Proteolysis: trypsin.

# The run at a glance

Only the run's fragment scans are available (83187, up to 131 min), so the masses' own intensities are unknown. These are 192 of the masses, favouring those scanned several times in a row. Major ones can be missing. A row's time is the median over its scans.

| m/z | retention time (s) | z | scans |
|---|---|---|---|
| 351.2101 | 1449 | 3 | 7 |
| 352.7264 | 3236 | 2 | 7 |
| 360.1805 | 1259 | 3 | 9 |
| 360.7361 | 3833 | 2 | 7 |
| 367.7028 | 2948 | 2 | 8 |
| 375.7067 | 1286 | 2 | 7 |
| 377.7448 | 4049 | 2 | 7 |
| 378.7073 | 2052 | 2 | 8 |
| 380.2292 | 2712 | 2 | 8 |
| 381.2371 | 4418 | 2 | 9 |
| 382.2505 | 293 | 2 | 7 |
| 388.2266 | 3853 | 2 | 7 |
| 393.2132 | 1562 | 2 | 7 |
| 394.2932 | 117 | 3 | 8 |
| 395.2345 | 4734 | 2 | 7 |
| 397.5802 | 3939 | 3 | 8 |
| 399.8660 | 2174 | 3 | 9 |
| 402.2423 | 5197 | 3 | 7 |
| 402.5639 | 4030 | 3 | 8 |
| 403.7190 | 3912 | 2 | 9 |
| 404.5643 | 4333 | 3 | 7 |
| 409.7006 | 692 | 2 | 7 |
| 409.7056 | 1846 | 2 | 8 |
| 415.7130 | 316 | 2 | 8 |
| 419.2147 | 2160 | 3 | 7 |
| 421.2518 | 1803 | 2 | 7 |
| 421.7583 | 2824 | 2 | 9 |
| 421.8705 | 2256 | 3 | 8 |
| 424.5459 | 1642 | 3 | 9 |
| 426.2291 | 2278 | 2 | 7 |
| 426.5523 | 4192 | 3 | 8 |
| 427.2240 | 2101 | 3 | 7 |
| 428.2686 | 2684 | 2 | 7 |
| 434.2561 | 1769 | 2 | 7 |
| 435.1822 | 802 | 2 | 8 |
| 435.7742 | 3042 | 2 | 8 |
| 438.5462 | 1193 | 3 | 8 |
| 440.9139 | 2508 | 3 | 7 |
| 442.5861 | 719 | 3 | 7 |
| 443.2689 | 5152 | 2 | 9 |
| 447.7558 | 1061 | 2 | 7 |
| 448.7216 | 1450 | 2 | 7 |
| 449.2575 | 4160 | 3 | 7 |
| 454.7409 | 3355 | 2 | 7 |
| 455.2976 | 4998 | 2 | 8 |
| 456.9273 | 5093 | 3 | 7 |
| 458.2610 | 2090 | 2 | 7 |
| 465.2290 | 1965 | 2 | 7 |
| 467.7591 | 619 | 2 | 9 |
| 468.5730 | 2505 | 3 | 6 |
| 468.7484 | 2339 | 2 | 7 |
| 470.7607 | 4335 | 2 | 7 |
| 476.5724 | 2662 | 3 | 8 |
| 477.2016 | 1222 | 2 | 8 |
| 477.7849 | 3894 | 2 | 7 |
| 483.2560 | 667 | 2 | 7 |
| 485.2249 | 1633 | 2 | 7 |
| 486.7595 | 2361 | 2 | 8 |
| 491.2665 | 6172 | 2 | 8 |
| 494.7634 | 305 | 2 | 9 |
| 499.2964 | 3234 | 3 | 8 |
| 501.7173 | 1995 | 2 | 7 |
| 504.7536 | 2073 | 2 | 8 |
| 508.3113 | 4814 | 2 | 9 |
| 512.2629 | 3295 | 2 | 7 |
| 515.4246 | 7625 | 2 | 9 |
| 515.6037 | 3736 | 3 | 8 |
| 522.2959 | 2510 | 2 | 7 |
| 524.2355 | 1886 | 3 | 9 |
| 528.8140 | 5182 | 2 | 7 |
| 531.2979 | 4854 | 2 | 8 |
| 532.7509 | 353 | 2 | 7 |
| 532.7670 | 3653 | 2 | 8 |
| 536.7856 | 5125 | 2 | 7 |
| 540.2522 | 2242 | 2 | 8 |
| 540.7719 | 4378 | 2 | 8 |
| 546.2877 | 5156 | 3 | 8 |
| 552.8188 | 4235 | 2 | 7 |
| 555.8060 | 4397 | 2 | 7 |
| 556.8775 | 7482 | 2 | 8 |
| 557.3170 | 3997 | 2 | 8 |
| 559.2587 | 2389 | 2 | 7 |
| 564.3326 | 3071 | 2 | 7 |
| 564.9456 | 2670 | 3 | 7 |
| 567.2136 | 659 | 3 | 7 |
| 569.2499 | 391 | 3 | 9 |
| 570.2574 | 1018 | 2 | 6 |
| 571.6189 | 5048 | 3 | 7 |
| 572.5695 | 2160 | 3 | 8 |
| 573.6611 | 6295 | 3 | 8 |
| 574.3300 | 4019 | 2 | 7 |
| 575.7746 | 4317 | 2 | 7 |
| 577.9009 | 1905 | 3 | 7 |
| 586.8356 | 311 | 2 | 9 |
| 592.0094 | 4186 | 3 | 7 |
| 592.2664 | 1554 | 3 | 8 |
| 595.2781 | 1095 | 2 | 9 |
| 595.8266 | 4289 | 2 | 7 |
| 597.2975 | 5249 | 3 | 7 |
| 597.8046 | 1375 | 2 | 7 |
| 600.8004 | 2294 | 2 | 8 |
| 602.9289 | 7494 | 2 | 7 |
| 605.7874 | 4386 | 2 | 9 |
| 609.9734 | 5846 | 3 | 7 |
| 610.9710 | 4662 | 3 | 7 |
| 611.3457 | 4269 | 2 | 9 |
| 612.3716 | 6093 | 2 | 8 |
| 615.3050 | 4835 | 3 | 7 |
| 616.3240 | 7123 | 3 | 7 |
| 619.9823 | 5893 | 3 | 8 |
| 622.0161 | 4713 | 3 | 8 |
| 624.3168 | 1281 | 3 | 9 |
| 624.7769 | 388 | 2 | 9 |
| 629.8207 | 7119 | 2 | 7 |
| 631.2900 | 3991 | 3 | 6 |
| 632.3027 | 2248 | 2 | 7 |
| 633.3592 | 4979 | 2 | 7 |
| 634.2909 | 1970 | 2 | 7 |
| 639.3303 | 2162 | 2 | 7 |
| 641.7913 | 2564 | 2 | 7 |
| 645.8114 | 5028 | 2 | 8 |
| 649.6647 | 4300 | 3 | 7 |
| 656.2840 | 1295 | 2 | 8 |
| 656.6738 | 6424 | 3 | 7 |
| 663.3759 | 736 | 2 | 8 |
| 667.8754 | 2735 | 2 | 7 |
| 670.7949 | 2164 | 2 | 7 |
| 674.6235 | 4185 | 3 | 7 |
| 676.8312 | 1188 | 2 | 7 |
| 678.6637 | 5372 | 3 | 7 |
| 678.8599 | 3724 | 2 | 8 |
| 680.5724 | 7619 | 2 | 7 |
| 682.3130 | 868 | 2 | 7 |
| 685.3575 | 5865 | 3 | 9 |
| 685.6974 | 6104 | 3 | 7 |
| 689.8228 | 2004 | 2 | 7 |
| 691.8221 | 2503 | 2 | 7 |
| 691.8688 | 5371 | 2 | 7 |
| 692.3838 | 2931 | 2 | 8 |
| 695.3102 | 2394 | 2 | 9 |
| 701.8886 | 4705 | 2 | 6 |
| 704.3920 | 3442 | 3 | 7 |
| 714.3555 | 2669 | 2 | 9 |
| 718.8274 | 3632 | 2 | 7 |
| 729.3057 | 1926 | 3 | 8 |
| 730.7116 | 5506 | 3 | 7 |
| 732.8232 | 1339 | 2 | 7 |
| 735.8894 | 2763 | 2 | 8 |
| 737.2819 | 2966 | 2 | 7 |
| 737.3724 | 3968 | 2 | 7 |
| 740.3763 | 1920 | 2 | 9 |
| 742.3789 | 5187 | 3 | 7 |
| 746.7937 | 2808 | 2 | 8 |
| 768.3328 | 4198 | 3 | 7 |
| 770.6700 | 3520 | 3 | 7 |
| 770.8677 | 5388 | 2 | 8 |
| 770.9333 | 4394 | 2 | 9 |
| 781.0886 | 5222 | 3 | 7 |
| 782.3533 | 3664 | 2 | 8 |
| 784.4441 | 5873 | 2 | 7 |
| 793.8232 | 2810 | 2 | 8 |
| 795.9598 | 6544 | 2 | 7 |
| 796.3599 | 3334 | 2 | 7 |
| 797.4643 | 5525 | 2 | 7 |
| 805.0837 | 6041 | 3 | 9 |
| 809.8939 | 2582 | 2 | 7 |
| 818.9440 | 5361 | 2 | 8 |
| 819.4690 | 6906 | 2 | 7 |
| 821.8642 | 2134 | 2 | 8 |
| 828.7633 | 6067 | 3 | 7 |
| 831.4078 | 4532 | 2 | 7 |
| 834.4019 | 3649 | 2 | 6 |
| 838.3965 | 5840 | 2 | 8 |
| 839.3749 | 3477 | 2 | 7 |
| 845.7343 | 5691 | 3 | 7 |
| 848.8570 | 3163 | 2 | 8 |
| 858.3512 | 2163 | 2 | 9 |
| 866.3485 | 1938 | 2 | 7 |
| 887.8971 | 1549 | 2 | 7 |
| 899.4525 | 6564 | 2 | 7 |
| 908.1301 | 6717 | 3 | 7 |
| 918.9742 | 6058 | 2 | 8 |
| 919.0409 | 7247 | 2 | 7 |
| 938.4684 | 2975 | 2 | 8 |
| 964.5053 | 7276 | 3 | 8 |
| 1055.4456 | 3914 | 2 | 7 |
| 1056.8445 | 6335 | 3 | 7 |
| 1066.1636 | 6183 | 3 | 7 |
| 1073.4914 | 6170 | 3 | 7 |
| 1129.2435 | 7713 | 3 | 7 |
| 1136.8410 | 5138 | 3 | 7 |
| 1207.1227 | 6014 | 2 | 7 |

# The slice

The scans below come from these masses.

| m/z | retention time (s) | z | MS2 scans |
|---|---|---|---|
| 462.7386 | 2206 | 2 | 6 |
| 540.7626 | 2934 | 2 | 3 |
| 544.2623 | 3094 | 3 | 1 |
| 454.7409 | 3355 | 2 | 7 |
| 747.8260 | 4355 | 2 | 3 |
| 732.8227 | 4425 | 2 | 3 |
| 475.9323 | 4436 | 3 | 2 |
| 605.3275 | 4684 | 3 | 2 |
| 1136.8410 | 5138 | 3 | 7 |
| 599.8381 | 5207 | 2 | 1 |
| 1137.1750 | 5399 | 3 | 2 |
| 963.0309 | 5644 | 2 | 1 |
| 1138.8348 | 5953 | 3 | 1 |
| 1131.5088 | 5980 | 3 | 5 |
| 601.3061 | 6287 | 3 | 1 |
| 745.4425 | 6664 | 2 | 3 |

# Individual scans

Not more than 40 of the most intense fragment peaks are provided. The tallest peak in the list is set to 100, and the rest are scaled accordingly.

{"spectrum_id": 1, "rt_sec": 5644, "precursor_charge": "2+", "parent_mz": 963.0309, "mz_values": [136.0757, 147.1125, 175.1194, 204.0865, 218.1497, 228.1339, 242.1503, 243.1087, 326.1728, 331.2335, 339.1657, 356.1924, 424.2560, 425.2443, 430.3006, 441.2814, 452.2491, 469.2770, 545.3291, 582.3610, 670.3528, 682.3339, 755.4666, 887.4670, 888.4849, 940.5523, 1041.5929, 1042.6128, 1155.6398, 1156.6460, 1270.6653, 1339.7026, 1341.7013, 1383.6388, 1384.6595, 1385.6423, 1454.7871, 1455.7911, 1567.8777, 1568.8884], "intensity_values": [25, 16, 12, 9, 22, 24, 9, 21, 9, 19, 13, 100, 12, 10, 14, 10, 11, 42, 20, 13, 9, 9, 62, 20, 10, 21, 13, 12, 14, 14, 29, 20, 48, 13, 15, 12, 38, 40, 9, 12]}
What each peak is: nothing assigned
Putative peptide: no reliable match

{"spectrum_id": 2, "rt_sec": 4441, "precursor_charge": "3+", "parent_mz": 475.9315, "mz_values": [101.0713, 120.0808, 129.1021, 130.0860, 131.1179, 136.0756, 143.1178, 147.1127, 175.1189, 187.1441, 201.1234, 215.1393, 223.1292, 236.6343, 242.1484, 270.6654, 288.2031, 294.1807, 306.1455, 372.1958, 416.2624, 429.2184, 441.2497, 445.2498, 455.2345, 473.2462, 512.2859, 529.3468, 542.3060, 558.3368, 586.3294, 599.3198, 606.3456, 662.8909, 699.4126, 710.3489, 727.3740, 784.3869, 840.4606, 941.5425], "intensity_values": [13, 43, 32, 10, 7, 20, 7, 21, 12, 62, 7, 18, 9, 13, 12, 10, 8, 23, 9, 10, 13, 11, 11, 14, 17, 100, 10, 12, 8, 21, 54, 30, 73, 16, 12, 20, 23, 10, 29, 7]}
What each peak is: 473.2462 b4, 187.1441 TI-CO internal, 586.3294 b5, 120.0808 immonium F, 129.1021 y1-H2O, 599.3198 y5, 840.4606 y7, 727.3740 y6, 294.1807 y2, 558.3368 a5, 147.1127 y1, 710.3489 y6-NH3, 215.1393 TI internal, 455.2345 b4-H2O, 445.2498 a4, 101.0713 immonium Q, 699.4126 b6, 242.1484 LQ internal, 441.2497 y3, 372.1958 b3, 512.2859 y4, 130.0860 y1-NH3, 306.1455 SAF internal
Putative peptide: RTNTILQSAFFK
Confidence in the match: almost certain
Other candidates: none

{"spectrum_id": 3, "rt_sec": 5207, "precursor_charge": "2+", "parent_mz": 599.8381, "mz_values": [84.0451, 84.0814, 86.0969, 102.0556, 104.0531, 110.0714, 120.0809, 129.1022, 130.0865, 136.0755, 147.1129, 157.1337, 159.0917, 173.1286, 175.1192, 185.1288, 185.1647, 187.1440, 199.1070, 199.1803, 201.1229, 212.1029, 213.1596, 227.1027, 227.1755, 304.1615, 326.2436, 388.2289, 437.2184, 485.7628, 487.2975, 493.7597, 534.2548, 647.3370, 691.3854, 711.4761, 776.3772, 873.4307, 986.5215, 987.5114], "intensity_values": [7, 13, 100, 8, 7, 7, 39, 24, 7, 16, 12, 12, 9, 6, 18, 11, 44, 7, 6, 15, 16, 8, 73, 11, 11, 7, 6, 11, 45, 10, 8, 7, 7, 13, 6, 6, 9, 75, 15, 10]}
What each peak is: 86.0969 immonium L/I, 873.4307 y7, 213.1596 b2, 437.2184 y7²⁺, 185.1647 a2, 175.1192 y1, 986.5215 y8, 647.3370 y5, 227.1027 PE internal, 776.3772 y6, 102.0556 immonium E, 493.7597 y8²⁺, 534.2548 y4, 84.0451 immonium E-H2O, 304.1615 y2, 199.1070 PE-CO internal, 326.2436 b3
Putative peptide: LVLPELTEER
Confidence in the match: almost certain
Other candidates: none

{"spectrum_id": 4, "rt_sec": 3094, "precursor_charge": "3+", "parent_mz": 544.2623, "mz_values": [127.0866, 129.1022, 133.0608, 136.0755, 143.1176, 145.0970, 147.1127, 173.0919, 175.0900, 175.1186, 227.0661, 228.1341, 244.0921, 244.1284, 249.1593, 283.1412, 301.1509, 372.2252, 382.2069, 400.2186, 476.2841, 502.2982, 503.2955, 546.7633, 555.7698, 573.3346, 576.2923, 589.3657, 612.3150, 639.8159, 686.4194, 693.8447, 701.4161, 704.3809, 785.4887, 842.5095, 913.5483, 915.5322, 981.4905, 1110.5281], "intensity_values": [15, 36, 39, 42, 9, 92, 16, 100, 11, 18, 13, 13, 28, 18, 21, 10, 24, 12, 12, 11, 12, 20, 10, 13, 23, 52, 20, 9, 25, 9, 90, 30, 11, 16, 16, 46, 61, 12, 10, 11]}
What each peak is: 129.1022 y1-H2O, 244.1284 y2-H2O, 147.1127 y1, 228.1341 b2, 1110.5281 b10, 981.4905 b9
Putative peptide: QVEPVTQAQEEEDK isolated at M+1
Confidence in the match: about even
Other candidates: none

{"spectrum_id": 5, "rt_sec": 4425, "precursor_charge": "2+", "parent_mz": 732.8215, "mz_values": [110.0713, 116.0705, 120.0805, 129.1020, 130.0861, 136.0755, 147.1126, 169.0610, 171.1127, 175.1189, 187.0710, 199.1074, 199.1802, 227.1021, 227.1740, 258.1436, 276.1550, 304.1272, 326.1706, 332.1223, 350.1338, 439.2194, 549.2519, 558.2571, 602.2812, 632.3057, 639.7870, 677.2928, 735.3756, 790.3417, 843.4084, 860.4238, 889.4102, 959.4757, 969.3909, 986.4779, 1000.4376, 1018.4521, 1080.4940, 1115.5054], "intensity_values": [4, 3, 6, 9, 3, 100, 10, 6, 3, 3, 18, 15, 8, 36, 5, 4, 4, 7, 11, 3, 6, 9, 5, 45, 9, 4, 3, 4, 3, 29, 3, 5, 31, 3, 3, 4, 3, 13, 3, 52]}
What each peak is: 136.0755 immonium Y, 1115.5054 y9, 558.2571 y9²⁺, 227.1021 PE internal, 889.4102 y7, 790.3417 y6, 187.0710 b2, 199.1074 PE-CO internal, 1018.4521 y8, 326.1706 PEV internal, 147.1126 y1, 602.2812 y4, 129.1020 y1-H2O, 439.2194 y3, 350.1338 b3, 169.0610 b2-H2O, 549.2519 y9-H2O²⁺, 258.1436 y2-H2O, 677.2928 PEVGMY internal, 276.1550 y2, 1000.4376 y8-H2O, 639.7870 y10²⁺, 130.0861 y1-NH3, 332.1223 b3-H2O
Putative peptide: EGYPEVGMYYEK
Confidence in the match: almost certain
Other candidates: none

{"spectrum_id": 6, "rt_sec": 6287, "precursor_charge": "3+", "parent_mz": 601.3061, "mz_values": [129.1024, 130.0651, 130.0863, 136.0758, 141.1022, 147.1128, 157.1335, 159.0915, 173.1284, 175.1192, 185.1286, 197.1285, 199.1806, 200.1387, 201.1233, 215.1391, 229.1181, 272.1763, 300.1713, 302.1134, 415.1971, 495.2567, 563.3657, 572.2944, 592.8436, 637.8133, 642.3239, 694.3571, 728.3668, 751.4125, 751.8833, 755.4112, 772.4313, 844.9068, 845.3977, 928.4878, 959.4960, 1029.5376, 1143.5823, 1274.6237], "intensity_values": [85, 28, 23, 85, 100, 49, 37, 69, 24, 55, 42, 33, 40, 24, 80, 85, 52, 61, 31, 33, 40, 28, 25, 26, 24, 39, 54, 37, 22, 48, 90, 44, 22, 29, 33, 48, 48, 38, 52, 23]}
What each peak is: 136.0758 immonium Y, 201.1233 DL-CO internal, 159.0915 immonium W, 272.1763 a2, 175.1192 y1, 1143.5823 y9, 229.1181 DL internal, 928.4878 y7, 415.1971 b3, 637.8133 y10²⁺, 1029.5376 y8, 694.3571 y11²⁺, 302.1134 WD internal, 300.1713 b2, 844.9068 y13²⁺, 572.2944 y9²⁺, 563.3657 y4, 1274.6237 y10
Putative peptide: IWDLMNTSYDKFIR
Confidence in the match: almost certain
Other candidates: none

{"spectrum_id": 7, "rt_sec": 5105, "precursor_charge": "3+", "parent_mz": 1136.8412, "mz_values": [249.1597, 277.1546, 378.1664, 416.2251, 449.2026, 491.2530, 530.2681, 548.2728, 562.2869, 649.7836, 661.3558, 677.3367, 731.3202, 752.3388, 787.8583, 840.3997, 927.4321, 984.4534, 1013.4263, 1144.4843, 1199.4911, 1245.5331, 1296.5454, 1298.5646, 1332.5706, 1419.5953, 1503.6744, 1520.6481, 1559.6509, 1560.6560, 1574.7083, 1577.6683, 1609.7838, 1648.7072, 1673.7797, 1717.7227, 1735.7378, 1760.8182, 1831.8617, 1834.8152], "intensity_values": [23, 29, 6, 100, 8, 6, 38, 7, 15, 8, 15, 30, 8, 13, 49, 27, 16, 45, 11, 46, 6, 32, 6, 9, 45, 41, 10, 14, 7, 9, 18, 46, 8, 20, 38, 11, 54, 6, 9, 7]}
What each peak is: 416.2251 y4, 1735.7378 y17, 787.8583 b14²⁺, 1144.4843 y10, 1577.6683 y15, 984.4534 y9, 1332.5706 y12, 1419.5953 y13, 530.2681 y5, 1673.7797 b15, 1245.5331 y11, 677.3367 y6, 277.1546 b2, 840.3997 y7, 249.1597 a2, 1648.7072 y16, 1574.7083 b14, 927.4321 y8, 661.3558 b6, 562.2869 b5, 1520.6481 y14, 752.3388 b13²⁺, 1717.7227 y17-H2O, 1503.6744 b13, 1831.8617 b17, 1560.6560 y15-H2O+i, 1609.7838 b15-CH4SO, 449.2026 YVDA internal, 1559.6509 y15-H2O, 1834.8152 y18, 1760.8182 b16, 378.1664 YVD internal, 491.2530 b4
Putative peptide: IYVDAVINHM[+15.9949]C[+57.0215]GNAVSAGTSSTC[+57.0215]GSYFNPGSR
Confidence in the match: almost certain
Other candidates: none

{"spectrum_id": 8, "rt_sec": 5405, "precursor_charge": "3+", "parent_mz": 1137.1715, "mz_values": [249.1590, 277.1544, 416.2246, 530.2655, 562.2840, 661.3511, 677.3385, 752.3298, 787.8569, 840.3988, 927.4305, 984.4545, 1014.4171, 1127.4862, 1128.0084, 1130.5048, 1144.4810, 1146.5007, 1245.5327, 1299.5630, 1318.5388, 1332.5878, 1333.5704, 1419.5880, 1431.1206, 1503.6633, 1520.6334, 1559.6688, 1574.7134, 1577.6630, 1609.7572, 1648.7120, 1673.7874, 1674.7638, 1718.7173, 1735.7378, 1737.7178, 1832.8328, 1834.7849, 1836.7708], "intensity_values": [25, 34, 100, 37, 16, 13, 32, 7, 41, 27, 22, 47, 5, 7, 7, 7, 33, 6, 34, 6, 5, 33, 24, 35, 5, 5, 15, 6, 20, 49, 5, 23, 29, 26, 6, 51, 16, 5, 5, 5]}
What each peak is: 416.2246 y4, 1735.7378 y17, 1577.6630 y15, 984.4545 y9, 787.8569 b14²⁺, 530.2655 y5, 1419.5880 y13, 1245.5327 y11, 277.1544 b2, 1144.4810 y10, 1332.5878 b11, 677.3385 y6, 1673.7874 b15, 840.3988 y7, 249.1590 a2, 1648.7120 y16, 927.4305 y8, 1574.7134 b14, 562.2840 b5, 1520.6334 y14, 661.3511 b6, 752.3298 b13²⁺, 1559.6688 y15-H2O, 1718.7173 y17-NH3, 1834.7849 y18, 1503.6633 b13, 1431.1206 b27-H2O²⁺
Putative peptide: IYVDAVINHM[+15.9949]C[+57.0215]GNAVSAGTSSTC[+57.0215]GSYFNPGSR isolated at M+1
Confidence in the match: highly likely
Other candidates: none

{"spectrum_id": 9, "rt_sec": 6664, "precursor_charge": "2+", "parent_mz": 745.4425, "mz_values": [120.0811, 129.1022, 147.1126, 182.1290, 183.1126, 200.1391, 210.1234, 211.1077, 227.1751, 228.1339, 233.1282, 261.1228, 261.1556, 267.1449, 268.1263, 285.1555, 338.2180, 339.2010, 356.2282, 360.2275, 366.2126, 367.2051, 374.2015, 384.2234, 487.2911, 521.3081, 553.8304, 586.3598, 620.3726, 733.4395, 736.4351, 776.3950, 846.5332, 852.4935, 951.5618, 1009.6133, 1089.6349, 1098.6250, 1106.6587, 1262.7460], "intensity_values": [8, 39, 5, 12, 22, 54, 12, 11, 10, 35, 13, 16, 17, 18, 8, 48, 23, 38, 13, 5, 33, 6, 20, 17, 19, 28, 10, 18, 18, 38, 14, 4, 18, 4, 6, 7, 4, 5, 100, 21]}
What each peak is: 1106.6587 y9, 200.1391 a2, 285.1555 b3, 129.1022 y1-H2O, 228.1339 b2, 366.2126 b4-H2O, 521.3081 y4, 1262.7460 y11, 487.2911 PYII internal, 620.3726 y5, 267.1449 b3-H2O, 586.3598 PYIIV internal, 384.2234 b4, 261.1556 y2, 261.1228 PY internal, 736.4351 parent-H2O²⁺, 356.2282 y3-H2O, 233.1282 PY-CO internal, 210.1234 b2-H2O, 211.1077 b2-NH3, 553.8304 y9²⁺, 227.1751 II internal, 120.0811 immonium F, 268.1263 b3-NH3, 1009.6133 y8, 951.5618 b9-H2O, 147.1126 y1, 1098.6250 b10-H2O, 360.2275 IVF internal, 1089.6349 y9-NH3, 852.4935 b8-H2O
Putative peptide: QVGVPYIIVFLNK
Confidence in the match: almost certain
Other candidates: none

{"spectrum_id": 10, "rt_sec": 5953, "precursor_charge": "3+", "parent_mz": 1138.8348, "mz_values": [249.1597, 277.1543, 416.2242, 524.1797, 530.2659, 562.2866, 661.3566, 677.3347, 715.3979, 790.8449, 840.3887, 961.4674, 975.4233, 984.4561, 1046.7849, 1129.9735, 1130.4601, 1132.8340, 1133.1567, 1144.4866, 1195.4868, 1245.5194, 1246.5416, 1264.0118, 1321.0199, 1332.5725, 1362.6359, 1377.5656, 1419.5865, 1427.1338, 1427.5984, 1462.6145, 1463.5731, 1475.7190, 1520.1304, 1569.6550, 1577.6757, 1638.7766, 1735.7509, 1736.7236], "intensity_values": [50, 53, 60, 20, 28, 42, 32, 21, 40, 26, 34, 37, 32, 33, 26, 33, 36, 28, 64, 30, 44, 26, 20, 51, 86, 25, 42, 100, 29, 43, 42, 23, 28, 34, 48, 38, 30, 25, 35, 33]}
What each peak is: nothing assigned
Putative peptide: no reliable match

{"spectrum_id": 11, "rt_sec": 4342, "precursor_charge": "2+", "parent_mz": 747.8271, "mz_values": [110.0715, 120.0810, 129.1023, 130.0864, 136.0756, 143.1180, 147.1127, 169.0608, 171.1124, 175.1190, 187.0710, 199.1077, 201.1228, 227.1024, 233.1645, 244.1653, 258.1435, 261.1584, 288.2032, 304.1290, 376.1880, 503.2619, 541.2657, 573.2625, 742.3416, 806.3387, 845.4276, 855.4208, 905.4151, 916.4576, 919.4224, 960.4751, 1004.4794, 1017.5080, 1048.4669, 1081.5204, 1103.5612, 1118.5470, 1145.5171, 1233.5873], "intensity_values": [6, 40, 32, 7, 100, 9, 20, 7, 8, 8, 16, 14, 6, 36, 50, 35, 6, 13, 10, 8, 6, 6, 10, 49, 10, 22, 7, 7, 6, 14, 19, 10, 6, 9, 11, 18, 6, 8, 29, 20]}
Relative to scan 5, the neutral mass is about 30.01 Da heavier. The peaks in common include that scan's b2 and y1. Shifted by that mass, divided by the ion's charge: that scan's y8 to 1048.4669, y9 to 1145.5171, y9²⁺ to 573.2625.
What each peak is: 136.0756 immonium Y, 573.2625 y9²⁺, 129.1023 y1-H2O, 1145.5171 y9, 806.3387 y6, 147.1127 y1, 1081.5204 y9-CH4SO, 187.0710 b2, 1048.4669 y8, 541.2657 y9-CH4SO²⁺, 742.3416 y6-CH4SO, 130.0864 y1-NH3, 169.0608 b2-H2O, 905.4151 y7, 258.1435 y2-H2O
Putative peptide: EGYPE[+14.0157]VGM[+15.9949]YYEK
Confidence in the match: more likely than not
Other candidates: none

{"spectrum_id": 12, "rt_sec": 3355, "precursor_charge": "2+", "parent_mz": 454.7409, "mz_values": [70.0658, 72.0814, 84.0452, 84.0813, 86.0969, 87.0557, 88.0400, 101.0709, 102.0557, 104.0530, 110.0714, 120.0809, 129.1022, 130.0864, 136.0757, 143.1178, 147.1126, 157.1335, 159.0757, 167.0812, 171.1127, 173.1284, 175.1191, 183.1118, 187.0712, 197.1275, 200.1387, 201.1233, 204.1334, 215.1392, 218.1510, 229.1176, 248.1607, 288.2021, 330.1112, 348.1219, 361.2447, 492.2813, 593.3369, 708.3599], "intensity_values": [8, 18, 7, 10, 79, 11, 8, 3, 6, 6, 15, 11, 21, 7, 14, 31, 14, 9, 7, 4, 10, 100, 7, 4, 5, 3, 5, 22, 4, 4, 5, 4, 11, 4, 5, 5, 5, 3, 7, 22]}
What each peak is: 173.1284 a2, 86.0969 immonium L/I, 708.3599 y6, 201.1233 b2, 129.1022 y1-H2O, 147.1126 y1, 248.1607 y2, 84.0813 immonium K-NH3, 88.0400 immonium D, 593.3369 y5, 130.0864 y1-NH3, 104.0530 immonium M, 348.1219 DTM internal, 330.1112 DTM-H2O internal, 361.2447 y3, 215.1392 LT internal, 229.1176 LD internal, 183.1118 b2-H2O, 492.2813 y4, 197.1275 LT-H2O internal
Putative peptide: SLDTMLTK
Confidence in the match: almost certain
Other candidates: none

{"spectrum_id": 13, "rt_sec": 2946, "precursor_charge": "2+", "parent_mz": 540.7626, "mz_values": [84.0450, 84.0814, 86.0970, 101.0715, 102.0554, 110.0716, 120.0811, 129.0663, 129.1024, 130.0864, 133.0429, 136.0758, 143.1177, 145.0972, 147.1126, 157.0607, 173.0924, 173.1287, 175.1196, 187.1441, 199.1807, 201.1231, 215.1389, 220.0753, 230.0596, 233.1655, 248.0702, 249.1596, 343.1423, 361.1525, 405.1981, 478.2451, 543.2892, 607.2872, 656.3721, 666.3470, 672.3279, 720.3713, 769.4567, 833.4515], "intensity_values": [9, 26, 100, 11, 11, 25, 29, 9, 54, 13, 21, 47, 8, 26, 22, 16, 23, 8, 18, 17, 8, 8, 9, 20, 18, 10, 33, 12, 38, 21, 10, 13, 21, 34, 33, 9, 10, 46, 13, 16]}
What each peak is: 86.0970 immonium L/I, 720.3713 y6, 343.1423 b3-H2O, 607.2872 y5, 248.0702 b2, 656.3721 y6-CH4SO, 543.2892 y5-CH4SO, 133.0429 a1, 361.1525 b3, 220.0753 a2, 175.1196 y1, 230.0596 b2-H2O, 833.4515 y7, 769.4567 y7-CH4SO, 478.2451 y4, 102.0554 immonium E, 84.0450 immonium E-H2O, 201.1231 SI internal, 173.1287 SI-CO internal
Putative peptide: C[+57.0215]SIIEVM[+15.9949]GR
Confidence in the match: almost certain
Other candidates: none

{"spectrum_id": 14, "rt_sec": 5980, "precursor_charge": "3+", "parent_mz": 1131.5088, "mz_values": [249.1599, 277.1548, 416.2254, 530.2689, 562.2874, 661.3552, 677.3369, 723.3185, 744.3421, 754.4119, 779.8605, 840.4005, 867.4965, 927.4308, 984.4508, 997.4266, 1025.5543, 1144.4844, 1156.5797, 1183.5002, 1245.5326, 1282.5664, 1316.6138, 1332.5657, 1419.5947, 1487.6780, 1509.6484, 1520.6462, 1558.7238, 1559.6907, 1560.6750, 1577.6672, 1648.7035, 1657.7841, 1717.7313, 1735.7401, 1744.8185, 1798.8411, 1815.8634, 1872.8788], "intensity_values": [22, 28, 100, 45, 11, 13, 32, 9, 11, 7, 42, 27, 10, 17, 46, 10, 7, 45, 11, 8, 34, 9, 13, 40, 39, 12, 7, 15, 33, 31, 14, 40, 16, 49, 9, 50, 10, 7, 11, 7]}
Against scan 7, this peptide measures about 16.00 Da lighter. Recurring here: scan 7's y10, y11, y12, y13, y14, y15, y16 and y17. Shifted by that mass, divided by the ion's charge: scan 7's b13 to 1487.6780, b13²⁺ to 744.3421, b14 to 1558.7238, b14²⁺ to 779.8605, b15 to 1657.7841.
What each peak is: 416.2254 y4, 1735.7401 y17, 1657.7841 b15, 984.4508 y9, 530.2689 y5, 1144.4844 y10, 779.8605 b14²⁺, 1577.6672 y15, 1332.5657 y12, 1419.5947 y13, 1245.5326 y11, 1558.7238 b14, 677.3369 y6, 277.1548 b2, 840.4005 y7, 249.1599 a2, 927.4308 y8, 1648.7035 y16, 1520.6462 y14, 661.3552 b6, 1316.6138 b11, 1487.6780 b13, 1815.8634 b17, 744.3421 b13²⁺, 1156.5797 b10, 562.2874 b5, 1744.8185 b16, 1717.7313 y17-H2O, 1798.8411 b17-NH3, 1872.8788 b18
Putative peptide: IYVDAVINHMC[+57.0215]GNAVSAGTSSTC[+57.0215]GSYFNPGSR
Confidence in the match: almost certain
Other candidates: none

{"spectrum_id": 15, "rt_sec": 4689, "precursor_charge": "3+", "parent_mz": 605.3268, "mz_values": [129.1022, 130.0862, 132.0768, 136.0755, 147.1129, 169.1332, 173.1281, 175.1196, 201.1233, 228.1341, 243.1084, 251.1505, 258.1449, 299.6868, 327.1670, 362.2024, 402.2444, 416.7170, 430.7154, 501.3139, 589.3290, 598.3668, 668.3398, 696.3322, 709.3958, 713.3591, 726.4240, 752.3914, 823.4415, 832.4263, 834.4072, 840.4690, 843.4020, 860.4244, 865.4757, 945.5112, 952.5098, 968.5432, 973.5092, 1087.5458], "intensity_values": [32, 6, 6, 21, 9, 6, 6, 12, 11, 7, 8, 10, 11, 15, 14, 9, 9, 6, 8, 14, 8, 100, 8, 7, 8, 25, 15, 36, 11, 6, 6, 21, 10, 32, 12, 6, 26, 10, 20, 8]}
What each peak is: 598.3668 y5, 860.4244 b7, 713.3591 b6, 840.4690 y7, 973.5092 b8, 726.4240 y6, 299.6868 y5²⁺, 501.3139 y4, 175.1196 y1, 823.4415 y7-NH3, 843.4020 b7-NH3, 402.2444 y3, 1087.5458 b9, 430.7154 b7²⁺, 709.3958 y6-NH3, 243.1084 NQ internal, 228.1341 LN internal, 696.3322 b6-NH3, 945.5112 a8, 832.4263 a7
Putative peptide: QGRLEEFLNQPVQVR isolated at M+1
Confidence in the match: almost certain
Other candidates: none

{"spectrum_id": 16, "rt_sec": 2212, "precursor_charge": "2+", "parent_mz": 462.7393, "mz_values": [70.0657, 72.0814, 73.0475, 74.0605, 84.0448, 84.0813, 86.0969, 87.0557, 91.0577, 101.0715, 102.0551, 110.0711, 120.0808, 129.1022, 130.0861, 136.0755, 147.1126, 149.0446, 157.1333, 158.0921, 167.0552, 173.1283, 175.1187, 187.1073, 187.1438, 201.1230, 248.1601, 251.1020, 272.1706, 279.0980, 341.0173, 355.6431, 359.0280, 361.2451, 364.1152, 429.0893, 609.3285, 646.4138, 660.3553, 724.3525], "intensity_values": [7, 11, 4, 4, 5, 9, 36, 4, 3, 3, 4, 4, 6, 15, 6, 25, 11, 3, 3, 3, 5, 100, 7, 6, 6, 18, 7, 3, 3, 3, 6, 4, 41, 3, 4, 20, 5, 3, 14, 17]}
Relative to scan 12, this peptide measures about 16.00 Da heavier. The peaks in common include that scan's b2, y1, y2 and y3. Shifted by that mass: scan 12's y5 to 609.3285, y6 to 724.3525.
What each peak is: 173.1283 a2, 86.0969 immonium L/I, 201.1230 b2, 724.3525 y6, 129.1022 y1-H2O, 660.3553 y6-CH4SO, 147.1126 y1, 84.0813 immonium K-NH3, 248.1601 y2, 130.0861 y1-NH3, 609.3285 y5, 364.1152 DTM[+15.9949] internal, 74.0605 immonium T, 361.2451 y3
Putative peptide: SLDTM[+15.9949]LTK
Confidence in the match: almost certain
Other candidates: none

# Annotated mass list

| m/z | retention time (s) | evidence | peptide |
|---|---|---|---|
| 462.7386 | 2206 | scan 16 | SLDTM[+15.9949]LTK |
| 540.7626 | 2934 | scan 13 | C[+57.0215]SIIEVM[+15.9949]GR |
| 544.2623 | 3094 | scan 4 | QVEPVTQAQEEEDK isolated at M+1 (only a guess) |
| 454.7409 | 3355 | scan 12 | SLDTMLTK |
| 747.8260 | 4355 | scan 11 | EGYPE[+14.0157]VGM[+15.9949]YYEK (uncertain) |
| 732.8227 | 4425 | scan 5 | EGYPEVGMYYEK |
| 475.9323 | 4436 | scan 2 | RTNTILQSAFFK |
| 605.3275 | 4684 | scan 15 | QGRLEEFLNQPVQVR isolated at M+1 |
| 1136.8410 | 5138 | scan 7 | IYVDAVINHM[+15.9949]C[+57.0215]GNAVSAGTSSTC[+57.0215]GSYFNPGSR |
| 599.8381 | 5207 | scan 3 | LVLPELTEER |
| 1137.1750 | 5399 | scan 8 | IYVDAVINHM[+15.9949]C[+57.0215]GNAVSAGTSSTC[+57.0215]GSYFNPGSR isolated at M+1 |
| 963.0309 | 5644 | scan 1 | unassigned |
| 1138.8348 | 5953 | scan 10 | unassigned |
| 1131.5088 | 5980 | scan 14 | IYVDAVINHMC[+57.0215]GNAVSAGTSSTC[+57.0215]GSYFNPGSR |
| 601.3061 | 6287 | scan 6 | IWDLMNTSYDKFIR |
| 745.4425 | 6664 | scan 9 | QVGVPYIIVFLNK |